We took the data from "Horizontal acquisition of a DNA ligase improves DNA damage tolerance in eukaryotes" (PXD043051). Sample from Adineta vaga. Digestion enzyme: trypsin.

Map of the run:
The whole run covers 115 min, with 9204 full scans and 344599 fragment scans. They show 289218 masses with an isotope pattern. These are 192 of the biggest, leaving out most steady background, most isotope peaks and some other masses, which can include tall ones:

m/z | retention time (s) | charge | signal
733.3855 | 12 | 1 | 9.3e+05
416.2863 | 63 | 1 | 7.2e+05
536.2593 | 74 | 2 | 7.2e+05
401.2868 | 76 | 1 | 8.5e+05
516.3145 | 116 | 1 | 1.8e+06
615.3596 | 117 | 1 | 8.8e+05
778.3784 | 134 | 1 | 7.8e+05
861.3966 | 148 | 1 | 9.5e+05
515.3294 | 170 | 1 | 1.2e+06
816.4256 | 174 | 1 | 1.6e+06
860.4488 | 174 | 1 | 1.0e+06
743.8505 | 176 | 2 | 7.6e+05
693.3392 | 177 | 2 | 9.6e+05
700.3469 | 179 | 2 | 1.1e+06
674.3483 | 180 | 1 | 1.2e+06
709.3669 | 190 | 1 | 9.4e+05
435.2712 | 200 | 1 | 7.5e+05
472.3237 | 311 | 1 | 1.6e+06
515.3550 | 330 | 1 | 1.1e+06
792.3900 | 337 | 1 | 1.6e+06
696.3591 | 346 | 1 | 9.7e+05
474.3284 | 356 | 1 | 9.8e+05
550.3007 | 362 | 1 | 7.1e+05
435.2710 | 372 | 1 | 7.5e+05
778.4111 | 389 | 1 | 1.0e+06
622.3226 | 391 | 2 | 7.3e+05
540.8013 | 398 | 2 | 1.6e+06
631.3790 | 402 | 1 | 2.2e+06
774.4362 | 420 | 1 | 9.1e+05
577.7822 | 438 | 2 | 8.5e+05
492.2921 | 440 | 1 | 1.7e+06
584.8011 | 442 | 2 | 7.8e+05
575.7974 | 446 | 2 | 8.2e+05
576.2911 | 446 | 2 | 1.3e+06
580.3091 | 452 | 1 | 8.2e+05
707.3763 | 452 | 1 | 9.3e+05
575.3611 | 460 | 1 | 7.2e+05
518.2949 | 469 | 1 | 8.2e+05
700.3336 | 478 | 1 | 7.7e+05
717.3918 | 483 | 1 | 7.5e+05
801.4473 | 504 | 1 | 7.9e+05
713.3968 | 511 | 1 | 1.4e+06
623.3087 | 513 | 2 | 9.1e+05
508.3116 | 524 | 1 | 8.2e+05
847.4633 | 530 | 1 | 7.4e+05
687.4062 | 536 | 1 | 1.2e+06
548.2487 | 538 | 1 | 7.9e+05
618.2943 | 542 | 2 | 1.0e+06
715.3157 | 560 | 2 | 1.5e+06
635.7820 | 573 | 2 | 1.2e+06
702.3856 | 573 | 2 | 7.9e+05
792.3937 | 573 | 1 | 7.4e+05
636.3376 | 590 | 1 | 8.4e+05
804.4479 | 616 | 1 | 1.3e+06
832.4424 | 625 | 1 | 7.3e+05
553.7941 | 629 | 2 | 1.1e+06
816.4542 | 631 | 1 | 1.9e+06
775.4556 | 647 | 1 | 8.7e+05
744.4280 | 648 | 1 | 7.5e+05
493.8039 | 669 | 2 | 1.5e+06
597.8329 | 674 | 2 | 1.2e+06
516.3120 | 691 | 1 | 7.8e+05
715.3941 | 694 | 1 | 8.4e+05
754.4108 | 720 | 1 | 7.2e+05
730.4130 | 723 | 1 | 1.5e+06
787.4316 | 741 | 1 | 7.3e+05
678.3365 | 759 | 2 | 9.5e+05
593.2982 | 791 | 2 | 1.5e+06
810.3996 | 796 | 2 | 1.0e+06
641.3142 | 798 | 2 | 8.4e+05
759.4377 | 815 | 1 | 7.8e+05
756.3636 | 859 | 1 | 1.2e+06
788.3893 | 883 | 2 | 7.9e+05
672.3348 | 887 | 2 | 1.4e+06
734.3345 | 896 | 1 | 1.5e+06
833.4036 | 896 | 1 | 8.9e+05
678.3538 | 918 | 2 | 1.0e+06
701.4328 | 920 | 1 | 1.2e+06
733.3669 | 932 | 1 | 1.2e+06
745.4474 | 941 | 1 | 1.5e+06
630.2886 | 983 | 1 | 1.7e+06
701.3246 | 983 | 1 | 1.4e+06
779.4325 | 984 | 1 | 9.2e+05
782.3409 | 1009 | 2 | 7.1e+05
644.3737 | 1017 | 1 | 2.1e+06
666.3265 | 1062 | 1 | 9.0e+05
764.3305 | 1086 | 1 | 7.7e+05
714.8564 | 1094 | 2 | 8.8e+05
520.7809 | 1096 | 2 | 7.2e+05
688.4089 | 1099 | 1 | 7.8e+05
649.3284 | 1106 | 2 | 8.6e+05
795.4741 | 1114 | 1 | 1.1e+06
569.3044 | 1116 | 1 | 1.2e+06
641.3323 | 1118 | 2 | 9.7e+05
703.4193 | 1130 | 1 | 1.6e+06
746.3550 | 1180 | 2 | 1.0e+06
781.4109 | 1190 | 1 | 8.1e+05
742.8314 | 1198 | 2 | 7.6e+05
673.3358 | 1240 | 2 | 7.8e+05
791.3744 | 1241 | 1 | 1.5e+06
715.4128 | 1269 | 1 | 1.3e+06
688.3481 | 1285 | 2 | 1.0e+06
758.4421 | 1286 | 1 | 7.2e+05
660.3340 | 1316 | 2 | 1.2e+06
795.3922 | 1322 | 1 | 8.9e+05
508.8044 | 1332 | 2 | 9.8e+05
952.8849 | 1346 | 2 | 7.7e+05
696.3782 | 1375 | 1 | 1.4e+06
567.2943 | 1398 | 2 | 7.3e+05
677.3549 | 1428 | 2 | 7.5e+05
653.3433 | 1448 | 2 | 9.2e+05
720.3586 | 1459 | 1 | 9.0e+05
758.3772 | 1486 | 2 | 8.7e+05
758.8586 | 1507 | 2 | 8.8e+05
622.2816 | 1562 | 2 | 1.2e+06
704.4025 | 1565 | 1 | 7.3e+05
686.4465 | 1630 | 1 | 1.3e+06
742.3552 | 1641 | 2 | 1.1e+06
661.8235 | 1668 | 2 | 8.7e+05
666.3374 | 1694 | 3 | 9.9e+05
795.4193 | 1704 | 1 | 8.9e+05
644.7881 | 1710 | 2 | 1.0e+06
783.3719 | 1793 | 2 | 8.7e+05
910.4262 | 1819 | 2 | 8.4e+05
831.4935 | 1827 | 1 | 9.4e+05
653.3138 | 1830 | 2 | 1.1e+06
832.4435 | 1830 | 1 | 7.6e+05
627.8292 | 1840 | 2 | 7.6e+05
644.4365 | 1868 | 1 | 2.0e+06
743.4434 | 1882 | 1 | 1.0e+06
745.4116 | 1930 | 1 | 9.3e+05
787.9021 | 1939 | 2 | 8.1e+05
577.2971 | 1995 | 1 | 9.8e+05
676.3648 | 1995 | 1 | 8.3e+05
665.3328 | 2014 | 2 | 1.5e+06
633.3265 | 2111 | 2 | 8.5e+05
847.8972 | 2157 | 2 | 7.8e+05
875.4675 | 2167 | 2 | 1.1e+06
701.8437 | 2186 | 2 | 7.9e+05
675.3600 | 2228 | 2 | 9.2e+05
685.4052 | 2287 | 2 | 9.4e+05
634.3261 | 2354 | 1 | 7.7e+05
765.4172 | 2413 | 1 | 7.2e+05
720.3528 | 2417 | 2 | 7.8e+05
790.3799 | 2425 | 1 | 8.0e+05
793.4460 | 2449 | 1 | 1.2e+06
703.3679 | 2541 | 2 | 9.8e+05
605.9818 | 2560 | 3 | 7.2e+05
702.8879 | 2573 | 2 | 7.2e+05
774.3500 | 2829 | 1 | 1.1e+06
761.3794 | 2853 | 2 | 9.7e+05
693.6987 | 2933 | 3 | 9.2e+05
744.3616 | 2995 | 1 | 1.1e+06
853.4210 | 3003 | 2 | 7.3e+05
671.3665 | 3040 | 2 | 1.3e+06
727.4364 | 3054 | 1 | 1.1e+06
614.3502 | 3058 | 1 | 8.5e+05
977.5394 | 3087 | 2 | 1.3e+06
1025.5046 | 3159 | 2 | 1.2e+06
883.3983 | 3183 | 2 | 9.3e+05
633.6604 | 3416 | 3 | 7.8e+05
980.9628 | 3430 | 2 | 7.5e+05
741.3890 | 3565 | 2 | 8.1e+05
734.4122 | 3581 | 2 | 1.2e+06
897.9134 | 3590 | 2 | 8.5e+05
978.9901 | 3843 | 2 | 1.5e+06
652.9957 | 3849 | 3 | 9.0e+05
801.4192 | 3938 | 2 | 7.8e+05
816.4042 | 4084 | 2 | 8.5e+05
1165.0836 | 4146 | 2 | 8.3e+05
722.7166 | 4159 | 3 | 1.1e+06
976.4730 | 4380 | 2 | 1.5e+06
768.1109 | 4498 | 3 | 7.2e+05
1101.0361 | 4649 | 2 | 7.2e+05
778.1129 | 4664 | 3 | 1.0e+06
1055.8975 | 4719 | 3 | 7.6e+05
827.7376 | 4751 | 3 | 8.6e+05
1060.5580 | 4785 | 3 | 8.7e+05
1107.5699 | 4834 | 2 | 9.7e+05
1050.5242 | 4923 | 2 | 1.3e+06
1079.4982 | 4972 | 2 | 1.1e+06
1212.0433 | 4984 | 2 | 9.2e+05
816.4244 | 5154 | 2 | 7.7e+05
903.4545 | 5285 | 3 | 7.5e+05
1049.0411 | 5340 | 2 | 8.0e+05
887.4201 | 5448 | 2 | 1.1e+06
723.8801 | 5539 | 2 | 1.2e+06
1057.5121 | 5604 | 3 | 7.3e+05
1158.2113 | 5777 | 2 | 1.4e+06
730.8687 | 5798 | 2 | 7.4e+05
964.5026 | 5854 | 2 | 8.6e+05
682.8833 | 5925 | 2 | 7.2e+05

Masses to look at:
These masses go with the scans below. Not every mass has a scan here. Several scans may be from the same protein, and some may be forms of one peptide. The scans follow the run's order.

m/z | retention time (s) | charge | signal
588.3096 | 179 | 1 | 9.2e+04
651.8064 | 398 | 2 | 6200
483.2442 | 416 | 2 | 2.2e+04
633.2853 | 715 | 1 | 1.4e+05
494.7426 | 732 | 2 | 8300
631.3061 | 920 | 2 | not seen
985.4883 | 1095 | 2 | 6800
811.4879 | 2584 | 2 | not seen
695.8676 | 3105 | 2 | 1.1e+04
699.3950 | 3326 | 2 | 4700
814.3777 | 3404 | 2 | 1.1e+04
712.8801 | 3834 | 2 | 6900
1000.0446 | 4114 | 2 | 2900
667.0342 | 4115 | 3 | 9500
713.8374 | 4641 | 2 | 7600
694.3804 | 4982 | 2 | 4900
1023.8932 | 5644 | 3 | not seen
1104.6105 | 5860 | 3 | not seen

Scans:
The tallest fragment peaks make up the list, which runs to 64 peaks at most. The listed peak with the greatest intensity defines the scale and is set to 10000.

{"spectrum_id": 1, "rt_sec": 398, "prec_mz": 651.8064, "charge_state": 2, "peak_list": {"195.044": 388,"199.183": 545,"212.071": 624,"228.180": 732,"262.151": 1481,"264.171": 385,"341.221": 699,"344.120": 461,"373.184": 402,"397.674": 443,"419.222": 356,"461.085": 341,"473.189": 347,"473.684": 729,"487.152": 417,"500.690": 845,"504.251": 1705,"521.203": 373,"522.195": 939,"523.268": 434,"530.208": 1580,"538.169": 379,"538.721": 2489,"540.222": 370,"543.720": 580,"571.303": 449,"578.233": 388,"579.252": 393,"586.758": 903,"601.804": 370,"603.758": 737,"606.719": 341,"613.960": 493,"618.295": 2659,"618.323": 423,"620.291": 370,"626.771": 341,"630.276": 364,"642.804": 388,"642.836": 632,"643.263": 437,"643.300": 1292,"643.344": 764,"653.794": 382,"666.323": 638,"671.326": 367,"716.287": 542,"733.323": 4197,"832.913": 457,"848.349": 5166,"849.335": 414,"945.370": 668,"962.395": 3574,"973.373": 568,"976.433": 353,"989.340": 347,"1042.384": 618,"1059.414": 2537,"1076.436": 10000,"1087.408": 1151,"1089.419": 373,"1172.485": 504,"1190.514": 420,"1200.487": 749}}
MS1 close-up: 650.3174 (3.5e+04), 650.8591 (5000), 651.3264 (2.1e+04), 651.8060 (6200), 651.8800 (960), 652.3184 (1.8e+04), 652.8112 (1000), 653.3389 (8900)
Proposed sequence: LINNDDNNQSR - very high
Source protein: ATP-dependent RNA helicase (XAT740_LOCUS34108, A0A815L0P2, Adineta ricciae)
Labelled peaks: [(199.18, "a2"), (262.15, "y2"), (341.22, "b3"), (344.12, "internal NND"), (373.18, "y3-17"), (473.19, "y8-17(2+)"), (504.25, "y4"), (530.21, "y9-17(2+)"), (538.72, "y9(2+)"), (618.30, "y5"), (642.80, "p-18(2+)"), (733.32, "y6"), (848.35, "y7"), (945.37, "y8-17"), (962.40, "y8"), (1059.41, "y9-17"), (1076.44, "y9"), (1172.49, "y10-17")]

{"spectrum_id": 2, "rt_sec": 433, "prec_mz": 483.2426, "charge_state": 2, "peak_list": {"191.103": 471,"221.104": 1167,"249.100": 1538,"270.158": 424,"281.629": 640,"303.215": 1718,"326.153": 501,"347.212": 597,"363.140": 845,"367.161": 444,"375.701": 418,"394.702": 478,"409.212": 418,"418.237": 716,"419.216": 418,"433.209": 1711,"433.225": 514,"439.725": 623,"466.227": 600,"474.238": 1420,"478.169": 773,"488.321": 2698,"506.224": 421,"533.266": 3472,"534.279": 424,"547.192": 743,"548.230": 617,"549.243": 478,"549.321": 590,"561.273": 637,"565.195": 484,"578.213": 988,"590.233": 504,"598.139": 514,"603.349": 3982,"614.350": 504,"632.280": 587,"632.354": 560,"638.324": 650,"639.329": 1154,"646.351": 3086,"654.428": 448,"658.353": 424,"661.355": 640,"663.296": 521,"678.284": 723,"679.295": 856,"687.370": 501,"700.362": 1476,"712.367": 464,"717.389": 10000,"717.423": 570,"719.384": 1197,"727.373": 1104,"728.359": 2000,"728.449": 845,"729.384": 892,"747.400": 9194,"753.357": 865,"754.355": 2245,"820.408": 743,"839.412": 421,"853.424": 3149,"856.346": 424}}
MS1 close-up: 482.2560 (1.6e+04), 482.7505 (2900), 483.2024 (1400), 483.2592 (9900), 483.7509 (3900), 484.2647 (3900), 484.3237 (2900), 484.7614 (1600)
Proposed sequence: (pyro)-EHNDSLIR - low
Source protein: ATP-dependent RNA helicase (XAT740_LOCUS34108, A0A815L0P2, Adineta ricciae), if the peptide is right
Labelled peaks: [(221.10, "a2"), (249.10, "b2"), (363.14, "b3"), (419.22, "y7-17(2+)"), (474.24, "p-18(2+)"), (478.17, "b4"), (488.32, "y4"), (547.19, "b5-18"), (565.20, "b5"), (603.35, "y5"), (678.28, "b6"), (700.36, "y6-17"), (717.39, "y6")]

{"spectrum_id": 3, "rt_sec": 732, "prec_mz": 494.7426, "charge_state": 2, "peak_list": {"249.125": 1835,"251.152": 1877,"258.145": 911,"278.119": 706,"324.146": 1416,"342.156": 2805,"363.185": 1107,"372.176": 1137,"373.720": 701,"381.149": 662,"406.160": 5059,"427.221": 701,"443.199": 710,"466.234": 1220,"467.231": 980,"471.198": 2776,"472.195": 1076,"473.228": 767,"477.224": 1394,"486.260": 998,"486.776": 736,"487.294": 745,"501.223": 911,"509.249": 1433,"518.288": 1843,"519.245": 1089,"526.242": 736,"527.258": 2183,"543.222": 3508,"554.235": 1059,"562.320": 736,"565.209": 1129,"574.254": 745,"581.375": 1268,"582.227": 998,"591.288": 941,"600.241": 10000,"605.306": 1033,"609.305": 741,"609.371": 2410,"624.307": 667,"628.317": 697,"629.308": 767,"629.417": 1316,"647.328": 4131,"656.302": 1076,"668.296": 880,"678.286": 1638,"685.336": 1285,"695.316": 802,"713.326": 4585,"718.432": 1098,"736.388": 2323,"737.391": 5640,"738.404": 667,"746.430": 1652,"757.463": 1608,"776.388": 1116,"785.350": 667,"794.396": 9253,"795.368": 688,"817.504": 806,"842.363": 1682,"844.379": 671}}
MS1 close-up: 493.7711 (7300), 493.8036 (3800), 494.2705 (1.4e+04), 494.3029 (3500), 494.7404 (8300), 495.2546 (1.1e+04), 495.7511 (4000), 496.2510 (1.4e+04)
Proposed sequence: GHFEELEK - very high
Source protein: ATP-dependent RNA helicase (XAT740_LOCUS34108, A0A815L0P2, Adineta ricciae)
Labelled peaks: [(258.15, "y2-18"), (324.15, "b3-18"), (342.16, "b3"), (372.18, "internal EEL"), (406.16, "internal FEE"), (466.23, "y7(2+)"), (471.20, "b4"), (501.22, "internal EELE"), (518.29, "y4"), (519.25, "internal FEEL"), (543.22, "internal HFEE"), (582.23, "b5-18"), (600.24, "b5"), (629.31, "y5-18"), (647.33, "y5"), (685.34, "a6"), (695.32, "b6-18"), (713.33, "b6"), (776.39, "y6-18"), (794.40, "y6"), (842.36, "b7")]

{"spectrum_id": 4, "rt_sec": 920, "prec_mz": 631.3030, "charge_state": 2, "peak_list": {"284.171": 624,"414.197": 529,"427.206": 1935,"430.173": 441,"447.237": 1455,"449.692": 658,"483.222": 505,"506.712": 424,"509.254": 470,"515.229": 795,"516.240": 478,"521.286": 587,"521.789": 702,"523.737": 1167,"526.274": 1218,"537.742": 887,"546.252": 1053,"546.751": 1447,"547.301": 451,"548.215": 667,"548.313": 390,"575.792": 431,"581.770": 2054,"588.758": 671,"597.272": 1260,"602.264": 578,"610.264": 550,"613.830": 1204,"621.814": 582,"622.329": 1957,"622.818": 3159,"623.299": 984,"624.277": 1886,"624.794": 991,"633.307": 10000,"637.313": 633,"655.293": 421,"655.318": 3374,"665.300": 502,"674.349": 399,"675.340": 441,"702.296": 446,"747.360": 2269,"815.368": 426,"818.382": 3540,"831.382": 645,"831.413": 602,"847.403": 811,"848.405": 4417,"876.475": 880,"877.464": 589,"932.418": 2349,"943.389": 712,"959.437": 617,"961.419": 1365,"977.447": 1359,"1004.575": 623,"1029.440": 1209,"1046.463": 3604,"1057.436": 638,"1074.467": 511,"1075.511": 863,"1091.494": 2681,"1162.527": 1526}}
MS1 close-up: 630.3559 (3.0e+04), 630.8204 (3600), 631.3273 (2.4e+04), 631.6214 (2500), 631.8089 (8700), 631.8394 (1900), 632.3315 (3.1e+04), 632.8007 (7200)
Proposed sequence: VANETNWYHK - very high
Source protein: ATP-dependent RNA helicase (XAT740_LOCUS34108, A0A815L0P2, Adineta ricciae)
Labelled peaks: [(284.17, "y2"), (414.20, "b4"), (447.24, "y3"), (537.74, "y8-17(2+)"), (546.25, "y8(2+)"), (581.77, "y9(2+)"), (633.31, "y4"), (747.36, "y5"), (815.37, "b7"), (831.38, "y6-17"), (848.41, "y6"), (959.44, "y7-18"), (961.42, "b8-17"), (977.45, "y7"), (1074.47, "y8-17"), (1091.49, "y8"), (1162.53, "y9")]

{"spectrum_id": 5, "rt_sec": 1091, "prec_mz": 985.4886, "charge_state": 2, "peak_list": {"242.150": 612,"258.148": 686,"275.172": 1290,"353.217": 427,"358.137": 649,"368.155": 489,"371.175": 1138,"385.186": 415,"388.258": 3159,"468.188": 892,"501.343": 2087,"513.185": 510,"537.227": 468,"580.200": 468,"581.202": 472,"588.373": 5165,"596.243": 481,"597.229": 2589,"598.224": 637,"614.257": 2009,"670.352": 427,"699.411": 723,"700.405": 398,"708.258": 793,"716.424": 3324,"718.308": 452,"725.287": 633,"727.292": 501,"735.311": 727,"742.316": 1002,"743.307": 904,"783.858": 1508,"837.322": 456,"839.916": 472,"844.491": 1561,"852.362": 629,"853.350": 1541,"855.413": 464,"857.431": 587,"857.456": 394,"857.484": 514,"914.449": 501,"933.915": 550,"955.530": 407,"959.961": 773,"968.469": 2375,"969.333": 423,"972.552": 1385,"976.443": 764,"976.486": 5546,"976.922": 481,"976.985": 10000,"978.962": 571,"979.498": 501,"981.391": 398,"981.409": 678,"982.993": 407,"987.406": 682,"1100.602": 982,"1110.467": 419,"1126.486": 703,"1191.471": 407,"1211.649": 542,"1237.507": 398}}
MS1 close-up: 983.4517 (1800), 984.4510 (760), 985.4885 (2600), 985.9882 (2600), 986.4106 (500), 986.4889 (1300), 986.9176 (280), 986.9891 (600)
Proposed sequence: QQNNEQQQQQQSLLQK - very high
Source protein: a variant or close relative of ATP-dependent RNA helicase (XAT740_LOCUS34108, A0A815L0P2, Adineta ricciae)
Labelled peaks: [(242.15, "internal LQ"), (258.15, "y2-17"), (275.17, "y2"), (358.14, "internal NNE"), (371.18, "b3"), (385.19, "internal QQQ"), (388.26, "y3"), (468.19, "b4-17"), (501.34, "y4"), (588.37, "y5"), (596.24, "b5-18"), (597.23, "b5-17"), (614.26, "b5"), (670.35, "y11-17(2+)"), (699.41, "y6-17"), (716.42, "y6"), (725.29, "b6-17"), (742.32, "b6"), (844.49, "y7"), (852.36, "b7-18"), (853.35, "b7-17"), (857.43, "y14(2+)"), (955.53, "y8-17"), (972.55, "y8"), (976.49, "p-18(2+)"), (976.99, "p-17(2+)"), (981.41, "b8-17"), (1100.60, "y9"), (1126.49, "b9"), (1211.65, "y10-17"), (1237.51, "b10-17")]

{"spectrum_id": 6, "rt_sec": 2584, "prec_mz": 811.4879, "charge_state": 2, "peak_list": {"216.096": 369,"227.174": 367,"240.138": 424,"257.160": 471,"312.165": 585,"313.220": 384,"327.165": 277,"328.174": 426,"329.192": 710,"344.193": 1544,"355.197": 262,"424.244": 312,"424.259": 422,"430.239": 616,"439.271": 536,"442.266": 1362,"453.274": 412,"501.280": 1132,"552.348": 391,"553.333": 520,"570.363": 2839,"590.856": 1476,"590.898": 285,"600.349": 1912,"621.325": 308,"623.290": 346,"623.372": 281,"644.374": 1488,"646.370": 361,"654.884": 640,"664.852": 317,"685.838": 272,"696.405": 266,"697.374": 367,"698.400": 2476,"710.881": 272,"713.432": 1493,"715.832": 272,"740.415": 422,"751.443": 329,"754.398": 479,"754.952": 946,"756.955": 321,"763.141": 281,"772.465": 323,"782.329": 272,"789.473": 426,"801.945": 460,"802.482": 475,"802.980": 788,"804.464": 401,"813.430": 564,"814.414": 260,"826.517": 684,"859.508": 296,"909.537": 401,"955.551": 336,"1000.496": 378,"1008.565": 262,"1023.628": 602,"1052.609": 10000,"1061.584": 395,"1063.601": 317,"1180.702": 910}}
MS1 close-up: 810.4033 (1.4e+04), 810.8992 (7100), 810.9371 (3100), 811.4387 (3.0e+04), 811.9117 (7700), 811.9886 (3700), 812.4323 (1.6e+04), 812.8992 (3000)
Proposed sequence: LLSQKPEIIVATPGR - very high
Source protein: ATP-dependent RNA helicase (XAT740_LOCUS34108, A0A815L0P2, Adineta ricciae)
Labelled peaks: [(216.10, "internal SQ"), (227.17, "b2"), (257.16, "internal QK"), (312.17, "y3-17"), (327.17, "internal ATPG"), (329.19, "y3"), (344.19, "internal SQK"), (355.20, "internal KPE"), (424.26, "b4-18"), (430.24, "y4"), (442.27, "b4"), (453.27, "internal PEII"), (501.28, "y5"), (552.35, "b5-18"), (553.33, "b5-17"), (570.36, "b5"), (590.86, "y11(2+)"), (600.35, "y6"), (623.37, "internal PEIIVA"), (646.37, "y12-17(2+)"), (654.88, "y12(2+)"), (696.41, "y7-17"), (698.40, "y13(2+)"), (713.43, "y7"), (754.95, "y14(2+)"), (802.48, "p-18(2+)"), (802.98, "p-17(2+)"), (826.52, "y8"), (909.54, "b8"), (955.55, "y9"), (1052.61, "y10"), (1180.70, "y11")]

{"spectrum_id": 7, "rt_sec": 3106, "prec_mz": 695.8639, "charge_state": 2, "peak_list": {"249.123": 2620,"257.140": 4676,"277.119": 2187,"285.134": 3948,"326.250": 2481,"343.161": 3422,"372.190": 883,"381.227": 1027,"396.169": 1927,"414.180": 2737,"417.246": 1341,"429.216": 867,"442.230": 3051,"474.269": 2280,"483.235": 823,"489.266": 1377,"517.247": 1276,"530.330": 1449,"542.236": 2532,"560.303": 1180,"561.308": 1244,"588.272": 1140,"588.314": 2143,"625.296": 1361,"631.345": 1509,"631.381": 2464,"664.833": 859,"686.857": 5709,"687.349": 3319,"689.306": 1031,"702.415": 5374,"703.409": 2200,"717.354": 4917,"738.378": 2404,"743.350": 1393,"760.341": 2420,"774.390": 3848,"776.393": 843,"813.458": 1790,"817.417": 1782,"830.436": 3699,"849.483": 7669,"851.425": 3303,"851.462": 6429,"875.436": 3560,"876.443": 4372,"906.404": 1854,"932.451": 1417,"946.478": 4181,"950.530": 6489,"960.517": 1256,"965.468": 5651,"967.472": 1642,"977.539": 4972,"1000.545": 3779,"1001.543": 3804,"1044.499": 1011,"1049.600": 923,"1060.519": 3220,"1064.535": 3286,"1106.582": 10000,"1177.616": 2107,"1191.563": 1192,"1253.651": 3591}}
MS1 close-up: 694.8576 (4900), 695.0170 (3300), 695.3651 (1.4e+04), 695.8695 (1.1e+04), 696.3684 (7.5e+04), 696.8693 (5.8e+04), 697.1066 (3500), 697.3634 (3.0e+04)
Proposed sequence: HFEQFATIIER - very high
Source protein: ATP-dependent RNA helicase (XAT740_LOCUS34108, A0A815L0P2, Adineta ricciae)
Labelled peaks: [(257.14, "a2"), (285.13, "b2"), (396.17, "b3-18"), (414.18, "b3"), (417.25, "y3"), (530.33, "y4"), (542.24, "b4"), (631.38, "y5"), (686.86, "p-18(2+)"), (687.35, "p-17(2+)"), (689.31, "b5"), (702.42, "y6"), (760.34, "b6"), (849.48, "y7"), (960.52, "y8-17"), (977.54, "y8"), (1106.58, "y9"), (1253.65, "y10")]

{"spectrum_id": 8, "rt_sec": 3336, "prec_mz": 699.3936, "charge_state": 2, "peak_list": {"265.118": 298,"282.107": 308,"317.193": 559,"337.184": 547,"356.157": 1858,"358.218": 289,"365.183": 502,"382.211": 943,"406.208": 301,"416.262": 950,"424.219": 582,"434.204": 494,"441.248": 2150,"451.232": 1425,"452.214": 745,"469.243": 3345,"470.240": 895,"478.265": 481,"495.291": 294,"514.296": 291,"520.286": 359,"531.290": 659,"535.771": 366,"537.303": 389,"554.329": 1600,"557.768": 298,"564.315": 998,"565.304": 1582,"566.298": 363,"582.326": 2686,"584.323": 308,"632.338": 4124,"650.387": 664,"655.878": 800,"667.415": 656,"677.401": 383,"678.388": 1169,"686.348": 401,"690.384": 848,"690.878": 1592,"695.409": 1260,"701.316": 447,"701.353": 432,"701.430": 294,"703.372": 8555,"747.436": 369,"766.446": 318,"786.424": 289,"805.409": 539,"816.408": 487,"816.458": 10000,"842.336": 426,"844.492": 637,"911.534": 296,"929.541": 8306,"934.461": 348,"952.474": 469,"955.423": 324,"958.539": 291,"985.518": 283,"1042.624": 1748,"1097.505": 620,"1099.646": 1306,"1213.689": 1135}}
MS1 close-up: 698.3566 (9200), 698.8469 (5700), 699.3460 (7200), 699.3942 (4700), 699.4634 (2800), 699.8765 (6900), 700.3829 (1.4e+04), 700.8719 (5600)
Proposed sequence: SPNGLLIATDVAAR - very high
Source protein: ATP-dependent RNA helicase (XAT740_LOCUS34108, A0A815L0P2, Adineta ricciae)
Labelled peaks: [(282.11, "b3-17"), (317.19, "y3"), (356.16, "b4"), (382.21, "internal PNGL"), (416.26, "y4"), (441.25, "a5"), (451.23, "b5-18"), (452.21, "b5-17"), (469.24, "b5"), (495.29, "internal PNGLL"), (531.29, "y5"), (554.33, "a6"), (564.32, "b6-18"), (565.30, "b6-17"), (582.33, "b6"), (632.34, "y6"), (655.88, "y13(2+)"), (667.42, "a7"), (677.40, "b7-18"), (678.39, "b7-17"), (686.35, "y7-17"), (690.38, "p-18(2+)"), (690.88, "p-17(2+)"), (695.41, "b7"), (703.37, "y7"), (766.45, "b8"), (816.46, "y8"), (911.53, "y9-18"), (929.54, "y9"), (1042.62, "y10"), (1099.65, "y11"), (1213.69, "y12")]

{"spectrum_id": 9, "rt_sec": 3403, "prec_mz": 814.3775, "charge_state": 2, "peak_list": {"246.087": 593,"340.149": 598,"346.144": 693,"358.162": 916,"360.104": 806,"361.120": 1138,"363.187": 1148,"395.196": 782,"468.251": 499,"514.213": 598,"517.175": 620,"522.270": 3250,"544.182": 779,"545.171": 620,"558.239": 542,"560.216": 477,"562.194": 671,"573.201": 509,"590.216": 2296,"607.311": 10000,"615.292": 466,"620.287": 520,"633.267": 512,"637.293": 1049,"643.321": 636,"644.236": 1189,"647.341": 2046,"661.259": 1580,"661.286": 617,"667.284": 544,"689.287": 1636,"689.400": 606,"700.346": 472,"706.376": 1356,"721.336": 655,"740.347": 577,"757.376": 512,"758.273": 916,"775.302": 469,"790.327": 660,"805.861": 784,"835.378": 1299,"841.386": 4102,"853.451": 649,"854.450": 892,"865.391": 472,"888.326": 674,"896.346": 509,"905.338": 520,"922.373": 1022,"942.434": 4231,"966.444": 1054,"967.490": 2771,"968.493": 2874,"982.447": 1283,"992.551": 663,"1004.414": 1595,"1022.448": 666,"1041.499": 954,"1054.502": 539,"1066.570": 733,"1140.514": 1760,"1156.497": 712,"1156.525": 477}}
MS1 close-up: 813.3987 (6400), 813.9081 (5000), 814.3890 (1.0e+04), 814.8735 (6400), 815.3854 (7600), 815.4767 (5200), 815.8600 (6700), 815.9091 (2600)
Proposed sequence: (cam)-TSDSNVNFVPFSEK - very low; alternatively TSD(cam)SNVNFVPFSEK - very low
Source protein: ATP-dependent RNA helicase (XAT740_LOCUS34108, A0A815L0P2, Adineta ricciae), if the peptide is right
Labelled peaks for the leading candidate: [(363.19, "y3"), (607.31, "y5"), (661.29, "b6"), (706.38, "y6"), (805.86, "p-17(2+)"), (853.45, "y7"), (922.37, "b8"), (967.49, "y8"), (968.49, "y8 13C"), (1004.41, "b9-17"), (1066.57, "y9")]

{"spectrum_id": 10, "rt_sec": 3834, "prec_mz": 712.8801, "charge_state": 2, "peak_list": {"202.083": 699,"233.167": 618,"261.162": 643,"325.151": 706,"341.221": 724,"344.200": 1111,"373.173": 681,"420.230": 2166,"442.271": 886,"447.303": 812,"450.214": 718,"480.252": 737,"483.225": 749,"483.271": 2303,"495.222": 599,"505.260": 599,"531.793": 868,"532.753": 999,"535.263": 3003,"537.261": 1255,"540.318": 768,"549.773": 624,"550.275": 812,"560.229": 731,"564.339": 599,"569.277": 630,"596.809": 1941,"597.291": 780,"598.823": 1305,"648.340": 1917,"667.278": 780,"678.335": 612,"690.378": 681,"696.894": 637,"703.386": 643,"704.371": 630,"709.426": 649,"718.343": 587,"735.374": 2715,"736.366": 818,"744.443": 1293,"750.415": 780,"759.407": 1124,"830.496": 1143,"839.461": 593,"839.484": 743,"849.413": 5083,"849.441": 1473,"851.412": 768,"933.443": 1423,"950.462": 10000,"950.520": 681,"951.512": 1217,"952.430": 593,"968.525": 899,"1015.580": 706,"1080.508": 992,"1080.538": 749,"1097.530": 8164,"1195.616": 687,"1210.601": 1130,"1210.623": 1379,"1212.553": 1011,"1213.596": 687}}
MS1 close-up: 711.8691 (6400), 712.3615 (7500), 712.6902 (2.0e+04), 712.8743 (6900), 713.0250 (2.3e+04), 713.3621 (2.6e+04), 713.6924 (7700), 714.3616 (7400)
Proposed sequence: TLIFTNSIDC(cam)IK - very high
Source protein: ATP-dependent RNA helicase (XAT740_LOCUS34108, A0A815L0P2, Adineta ricciae)
Labelled peaks: [(202.08, "internal NS"), (233.17, "internal IF-28"), (261.16, "internal IF"), (420.23, "y3"), (535.26, "y4"), (596.81, "y10-18(2+)"), (597.29, "y10-17(2+)"), (648.34, "y5"), (690.38, "b6"), (704.37, "p-17(2+)"), (718.34, "y6-17"), (735.37, "y6"), (759.41, "b7-18"), (849.41, "y7"), (933.44, "y8-17"), (950.46, "y8"), (1080.51, "y9-17"), (1097.53, "y9"), (1210.62, "y10")]

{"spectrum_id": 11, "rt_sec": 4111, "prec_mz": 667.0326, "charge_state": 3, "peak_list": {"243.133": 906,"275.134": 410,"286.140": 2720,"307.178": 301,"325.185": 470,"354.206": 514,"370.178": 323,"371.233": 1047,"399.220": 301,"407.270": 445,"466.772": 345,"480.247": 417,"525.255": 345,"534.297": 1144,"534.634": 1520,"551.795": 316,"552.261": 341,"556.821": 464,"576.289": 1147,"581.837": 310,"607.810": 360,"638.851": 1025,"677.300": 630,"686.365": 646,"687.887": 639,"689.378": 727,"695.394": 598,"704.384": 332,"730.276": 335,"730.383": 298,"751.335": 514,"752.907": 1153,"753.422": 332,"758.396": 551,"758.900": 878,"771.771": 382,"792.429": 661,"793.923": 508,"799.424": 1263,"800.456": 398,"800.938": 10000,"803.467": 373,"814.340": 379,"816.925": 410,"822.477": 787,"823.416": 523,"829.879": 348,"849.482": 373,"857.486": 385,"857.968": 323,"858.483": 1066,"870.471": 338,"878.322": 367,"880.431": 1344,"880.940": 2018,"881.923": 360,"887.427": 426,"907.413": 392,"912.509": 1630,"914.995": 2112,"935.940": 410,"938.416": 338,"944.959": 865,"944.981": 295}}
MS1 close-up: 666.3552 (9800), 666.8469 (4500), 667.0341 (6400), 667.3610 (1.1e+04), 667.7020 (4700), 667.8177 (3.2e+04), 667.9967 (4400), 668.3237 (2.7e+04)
Proposed sequence: GLDIPNINHIIHYQVPR - very high
Source protein: ATP-dependent RNA helicase (XAT740_LOCUS34108, A0A815L0P2, Adineta ricciae)
Labelled peaks: [(286.14, "b3"), (371.23, "a4"), (399.22, "b4"), (576.29, "internal PNINH"), (581.84, "y9(2+)"), (638.85, "y10(2+)"), (689.38, "internal PNINHI"), (695.39, "y11(2+)"), (792.43, "y13-17(2+)"), (799.42, "y6"), (800.94, "y13(2+)"), (857.49, "y14(2+)"), (912.51, "y7"), (915.00, "y15(2+)")]

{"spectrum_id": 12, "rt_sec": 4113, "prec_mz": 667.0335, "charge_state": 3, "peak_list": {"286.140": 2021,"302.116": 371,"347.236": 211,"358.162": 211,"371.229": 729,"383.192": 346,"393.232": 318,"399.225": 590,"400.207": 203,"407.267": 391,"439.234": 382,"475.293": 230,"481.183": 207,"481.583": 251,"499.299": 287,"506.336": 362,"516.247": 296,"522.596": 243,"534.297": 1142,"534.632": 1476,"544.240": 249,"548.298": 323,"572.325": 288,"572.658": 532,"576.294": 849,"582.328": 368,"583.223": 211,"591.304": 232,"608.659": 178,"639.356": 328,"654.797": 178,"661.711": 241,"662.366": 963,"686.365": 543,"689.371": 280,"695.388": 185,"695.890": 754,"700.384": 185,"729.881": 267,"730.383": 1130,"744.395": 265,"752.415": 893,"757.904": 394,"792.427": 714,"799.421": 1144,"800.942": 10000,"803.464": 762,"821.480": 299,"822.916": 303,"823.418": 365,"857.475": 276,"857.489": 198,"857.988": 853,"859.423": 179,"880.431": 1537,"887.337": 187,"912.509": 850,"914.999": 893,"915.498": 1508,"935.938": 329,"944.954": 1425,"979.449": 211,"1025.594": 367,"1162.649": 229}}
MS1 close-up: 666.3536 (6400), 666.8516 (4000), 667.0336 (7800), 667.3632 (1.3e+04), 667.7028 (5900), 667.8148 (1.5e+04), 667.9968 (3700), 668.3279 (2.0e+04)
Same precursor as scan 11 and at about the same time. Recurring here: that scan's b3, b4, y6, y7, y11(2+), y13(2+), y14(2+) and y15(2+).
Proposed sequence: GLDIPNINHIIHYQVPR - very high
Source protein: ATP-dependent RNA helicase (XAT740_LOCUS34108, A0A815L0P2, Adineta ricciae)
Labelled peaks: [(286.14, "b3"), (371.23, "a4"), (399.23, "b4"), (439.23, "internal PNIN"), (499.30, "y4"), (576.29, "internal PNINH"), (662.37, "y5"), (689.37, "internal PNINHI"), (695.39, "y11(2+)"), (752.42, "y12(2+)"), (792.43, "y13-17(2+)"), (799.42, "y6"), (800.94, "y13(2+)"), (857.48, "y14(2+)"), (912.51, "y7"), (915.00, "y15(2+)"), (915.50, "y15(2+) 13C"), (1025.59, "y8"), (1162.65, "y9")]

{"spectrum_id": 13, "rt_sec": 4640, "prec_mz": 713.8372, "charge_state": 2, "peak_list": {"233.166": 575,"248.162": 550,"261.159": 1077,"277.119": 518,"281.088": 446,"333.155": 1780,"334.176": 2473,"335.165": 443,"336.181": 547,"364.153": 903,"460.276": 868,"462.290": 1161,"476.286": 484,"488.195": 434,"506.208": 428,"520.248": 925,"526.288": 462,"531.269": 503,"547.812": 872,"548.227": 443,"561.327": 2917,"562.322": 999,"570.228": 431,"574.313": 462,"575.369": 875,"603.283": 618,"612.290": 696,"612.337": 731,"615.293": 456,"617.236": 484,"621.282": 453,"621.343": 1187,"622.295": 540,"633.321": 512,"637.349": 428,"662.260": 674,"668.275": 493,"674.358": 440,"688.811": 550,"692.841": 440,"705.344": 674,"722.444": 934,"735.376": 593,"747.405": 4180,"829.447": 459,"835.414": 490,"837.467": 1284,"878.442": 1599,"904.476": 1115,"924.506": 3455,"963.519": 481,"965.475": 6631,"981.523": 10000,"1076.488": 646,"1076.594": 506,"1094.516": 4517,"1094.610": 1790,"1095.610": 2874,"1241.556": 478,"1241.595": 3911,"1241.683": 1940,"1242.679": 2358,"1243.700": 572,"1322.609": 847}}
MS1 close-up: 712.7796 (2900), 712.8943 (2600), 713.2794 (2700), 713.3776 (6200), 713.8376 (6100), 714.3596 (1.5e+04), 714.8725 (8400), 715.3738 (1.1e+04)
Proposed sequence: NAFESMWTELAK - very high
Source protein: ATP-dependent RNA helicase (XAT740_LOCUS34108, A0A815L0P2, Adineta ricciae)
Labelled peaks: [(333.16, "b3"), (364.15, "internal FES"), (460.28, "y4"), (506.21, "internal SMWT"), (561.33, "y5"), (612.29, "y10-18(2+)"), (662.26, "b6-18"), (747.41, "y6"), (878.44, "y7"), (965.48, "y8"), (1094.52, "y9"), (1241.60, "y10")]
Another precursor seems to contribute: SVFLGSDFITITK (2+, m/z 714.39): y2 248.16, b3 334.18, y4 462.29, y6 722.44, y7 837.47, y8 924.51, y9 981.52, y10 1094.61, y11 1241.68

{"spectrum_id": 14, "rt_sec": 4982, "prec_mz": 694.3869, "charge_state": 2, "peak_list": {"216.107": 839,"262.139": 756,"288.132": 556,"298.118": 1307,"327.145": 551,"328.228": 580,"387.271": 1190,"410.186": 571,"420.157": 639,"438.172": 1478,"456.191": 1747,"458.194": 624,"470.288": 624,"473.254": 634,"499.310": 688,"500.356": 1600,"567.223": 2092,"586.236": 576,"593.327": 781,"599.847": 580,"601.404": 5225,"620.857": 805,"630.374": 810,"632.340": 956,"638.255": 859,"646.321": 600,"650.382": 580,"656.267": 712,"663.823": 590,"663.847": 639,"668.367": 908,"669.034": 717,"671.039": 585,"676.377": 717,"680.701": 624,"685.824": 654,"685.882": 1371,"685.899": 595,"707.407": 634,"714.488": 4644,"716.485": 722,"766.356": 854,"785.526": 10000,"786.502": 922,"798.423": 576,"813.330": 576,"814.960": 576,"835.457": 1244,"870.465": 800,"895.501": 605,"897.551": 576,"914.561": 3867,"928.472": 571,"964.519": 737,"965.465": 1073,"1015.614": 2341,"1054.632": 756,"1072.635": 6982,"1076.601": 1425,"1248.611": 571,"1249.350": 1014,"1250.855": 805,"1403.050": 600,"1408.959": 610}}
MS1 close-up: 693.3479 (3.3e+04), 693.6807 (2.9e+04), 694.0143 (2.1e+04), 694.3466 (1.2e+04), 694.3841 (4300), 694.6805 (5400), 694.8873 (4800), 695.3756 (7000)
Proposed sequence: EWGTEAITLLVR - very high
Source protein: a variant or close relative of ATP-dependent RNA helicase (XAT740_LOCUS34108, A0A815L0P2, Adineta ricciae)
Labelled peaks: [(288.13, "a2"), (298.12, "b2-18"), (387.27, "y3"), (456.19, "b4-18"), (499.31, "y9-18(2+)"), (500.36, "y4"), (601.40, "y5"), (620.86, "y11-18(2+)"), (656.27, "b6-18"), (714.49, "y6"), (785.53, "y7"), (914.56, "y8"), (1015.61, "y9"), (1054.63, "y10-18"), (1072.64, "y10")]

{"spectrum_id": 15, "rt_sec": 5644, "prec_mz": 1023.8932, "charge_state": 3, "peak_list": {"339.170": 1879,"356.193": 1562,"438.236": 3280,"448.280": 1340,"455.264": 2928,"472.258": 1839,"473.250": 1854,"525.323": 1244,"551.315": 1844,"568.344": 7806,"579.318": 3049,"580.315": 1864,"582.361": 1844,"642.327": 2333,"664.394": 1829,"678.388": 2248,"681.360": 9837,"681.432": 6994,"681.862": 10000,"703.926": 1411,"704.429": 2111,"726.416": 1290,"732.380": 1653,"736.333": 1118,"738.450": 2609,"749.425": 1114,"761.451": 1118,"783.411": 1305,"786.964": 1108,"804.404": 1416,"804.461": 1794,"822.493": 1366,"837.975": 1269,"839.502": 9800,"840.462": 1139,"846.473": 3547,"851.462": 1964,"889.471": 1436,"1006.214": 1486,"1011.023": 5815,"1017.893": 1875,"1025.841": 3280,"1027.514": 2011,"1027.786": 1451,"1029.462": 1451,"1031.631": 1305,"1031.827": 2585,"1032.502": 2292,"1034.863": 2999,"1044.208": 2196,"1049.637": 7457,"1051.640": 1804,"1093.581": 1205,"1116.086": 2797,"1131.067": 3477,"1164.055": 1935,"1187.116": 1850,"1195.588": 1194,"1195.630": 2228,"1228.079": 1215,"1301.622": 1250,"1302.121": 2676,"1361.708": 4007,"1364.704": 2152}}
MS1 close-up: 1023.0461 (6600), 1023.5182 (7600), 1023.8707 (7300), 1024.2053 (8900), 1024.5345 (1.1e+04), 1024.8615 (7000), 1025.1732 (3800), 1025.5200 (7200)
Proposed sequence: QQVVIIGTPLPFLNSTPATNQTAVMLTSK - high
Source protein: ATP-dependent RNA helicase (XAT740_LOCUS34108, A0A815L0P2, Adineta ricciae)
Labelled peaks: [(339.17, "b3-17"), (356.19, "b3"), (438.24, "b4-17"), (448.28, "y4"), (455.26, "b4"), (472.26, "internal PFLN"), (551.32, "b5-17"), (568.34, "b5"), (579.32, "y5"), (678.39, "y6"), (681.36, "y13(2+)"), (681.43, "b6"), (681.86, "y13(2+) 13C"), (738.45, "b7"), (749.43, "y7"), (839.50, "b8"), (1011.02, "y19(2+)"), (1017.89, "p-18(3+)"), (1031.63, "b10-18"), (1049.64, "b10"), (1116.09, "y21(2+)"), (1361.71, "y13")]

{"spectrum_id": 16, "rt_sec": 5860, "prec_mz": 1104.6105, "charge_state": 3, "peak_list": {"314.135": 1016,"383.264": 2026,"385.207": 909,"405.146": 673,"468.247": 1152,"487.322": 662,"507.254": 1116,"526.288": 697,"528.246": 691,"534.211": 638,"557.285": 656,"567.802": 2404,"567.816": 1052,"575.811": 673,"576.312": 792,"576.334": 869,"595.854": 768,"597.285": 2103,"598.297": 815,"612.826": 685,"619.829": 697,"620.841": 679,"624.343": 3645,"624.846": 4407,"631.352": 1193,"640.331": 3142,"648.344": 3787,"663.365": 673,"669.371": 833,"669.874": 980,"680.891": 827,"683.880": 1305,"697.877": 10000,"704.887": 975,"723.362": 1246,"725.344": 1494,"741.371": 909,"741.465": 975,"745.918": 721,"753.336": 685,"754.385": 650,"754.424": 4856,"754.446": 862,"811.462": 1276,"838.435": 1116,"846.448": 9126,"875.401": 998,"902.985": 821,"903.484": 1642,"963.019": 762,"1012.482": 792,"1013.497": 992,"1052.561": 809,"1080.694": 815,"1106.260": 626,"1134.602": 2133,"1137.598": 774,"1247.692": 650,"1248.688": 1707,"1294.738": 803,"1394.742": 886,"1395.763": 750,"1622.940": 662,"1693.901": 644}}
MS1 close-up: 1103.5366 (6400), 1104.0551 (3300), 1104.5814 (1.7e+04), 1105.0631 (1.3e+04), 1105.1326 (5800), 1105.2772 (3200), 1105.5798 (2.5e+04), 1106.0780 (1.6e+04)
Proposed sequence: VLAVPIHSDMALFLIPTDVNLTLLQESAYK - high
Source protein: ATP-dependent RNA helicase (XAT740_LOCUS34108, A0A815L0P2, Adineta ricciae)
Labelled peaks: [(314.14, "internal PTD"), (383.26, "b4"), (405.15, "internal SDMA"), (468.25, "y4"), (567.80, "b11(2+)"), (597.29, "y5"), (624.34, "b12(2+)"), (624.85, "b12(2+) 13C"), (631.35, "y11-18(2+)"), (640.33, "internal PTDVNL"), (697.88, "b13(2+)"), (725.34, "y6"), (754.42, "b14(2+)"), (838.44, "y7"), (846.45, "y15(2+)"), (902.99, "y16(2+)"), (903.48, "y16(2+) 13C"), (1052.56, "y9"), (1134.60, "b11"), (1247.69, "b12"), (1394.74, "b13")]

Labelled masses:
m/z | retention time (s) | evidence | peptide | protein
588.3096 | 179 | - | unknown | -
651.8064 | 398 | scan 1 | LINNDDNNQSR | ATP-dependent RNA helicase (A0A815L0P2)
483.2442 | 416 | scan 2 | (pyro)-EHNDSLIR (uncertain) | ATP-dependent RNA helicase (A0A815L0P2), if the peptide is right
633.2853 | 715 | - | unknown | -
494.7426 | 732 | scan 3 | GHFEELEK | ATP-dependent RNA helicase (A0A815L0P2)
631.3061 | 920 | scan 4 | VANETNWYHK | ATP-dependent RNA helicase (A0A815L0P2)
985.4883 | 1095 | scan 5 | QQNNEQQQQQQSLLQK | a variant or close relative of ATP-dependent RNA helicase (A0A815L0P2)
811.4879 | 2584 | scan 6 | LLSQKPEIIVATPGR | ATP-dependent RNA helicase (A0A815L0P2)
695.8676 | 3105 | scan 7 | HFEQFATIIER | ATP-dependent RNA helicase (A0A815L0P2)
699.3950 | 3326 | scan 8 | SPNGLLIATDVAAR | ATP-dependent RNA helicase (A0A815L0P2)
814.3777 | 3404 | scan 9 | (cam)-TSDSNVNFVPFSEK (only a guess) | ATP-dependent RNA helicase (A0A815L0P2), if the peptide is right
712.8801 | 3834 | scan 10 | TLIFTNSIDC(cam)IK | ATP-dependent RNA helicase (A0A815L0P2)
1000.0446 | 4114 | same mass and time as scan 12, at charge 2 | GLDIPNINHIIHYQVPR | ATP-dependent RNA helicase (A0A815L0P2)
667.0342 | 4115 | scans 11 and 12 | GLDIPNINHIIHYQVPR | ATP-dependent RNA helicase (A0A815L0P2)
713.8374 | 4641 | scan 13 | NAFESMWTELAK | ATP-dependent RNA helicase (A0A815L0P2)
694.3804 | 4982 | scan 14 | EWGTEAITLLVR | a variant or close relative of ATP-dependent RNA helicase (A0A815L0P2)
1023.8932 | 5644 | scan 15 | QQVVIIGTPLPFLNSTPATNQTAVMLTSK | ATP-dependent RNA helicase (A0A815L0P2)
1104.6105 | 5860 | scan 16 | VLAVPIHSDMALFLIPTDVNLTLLQESAYK | ATP-dependent RNA helicase (A0A815L0P2)

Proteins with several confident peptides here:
- Scans 1, 3, 4, 5, 6, 7, 8, 10, 11, 12, 13, 14, 15 and 16: 13 peptides of ATP-dependent RNA helicase (XAT740_LOCUS34108, A0A815L0P2, Adineta ricciae) or of its close relatives. Scans 2 and 9 may belong here too.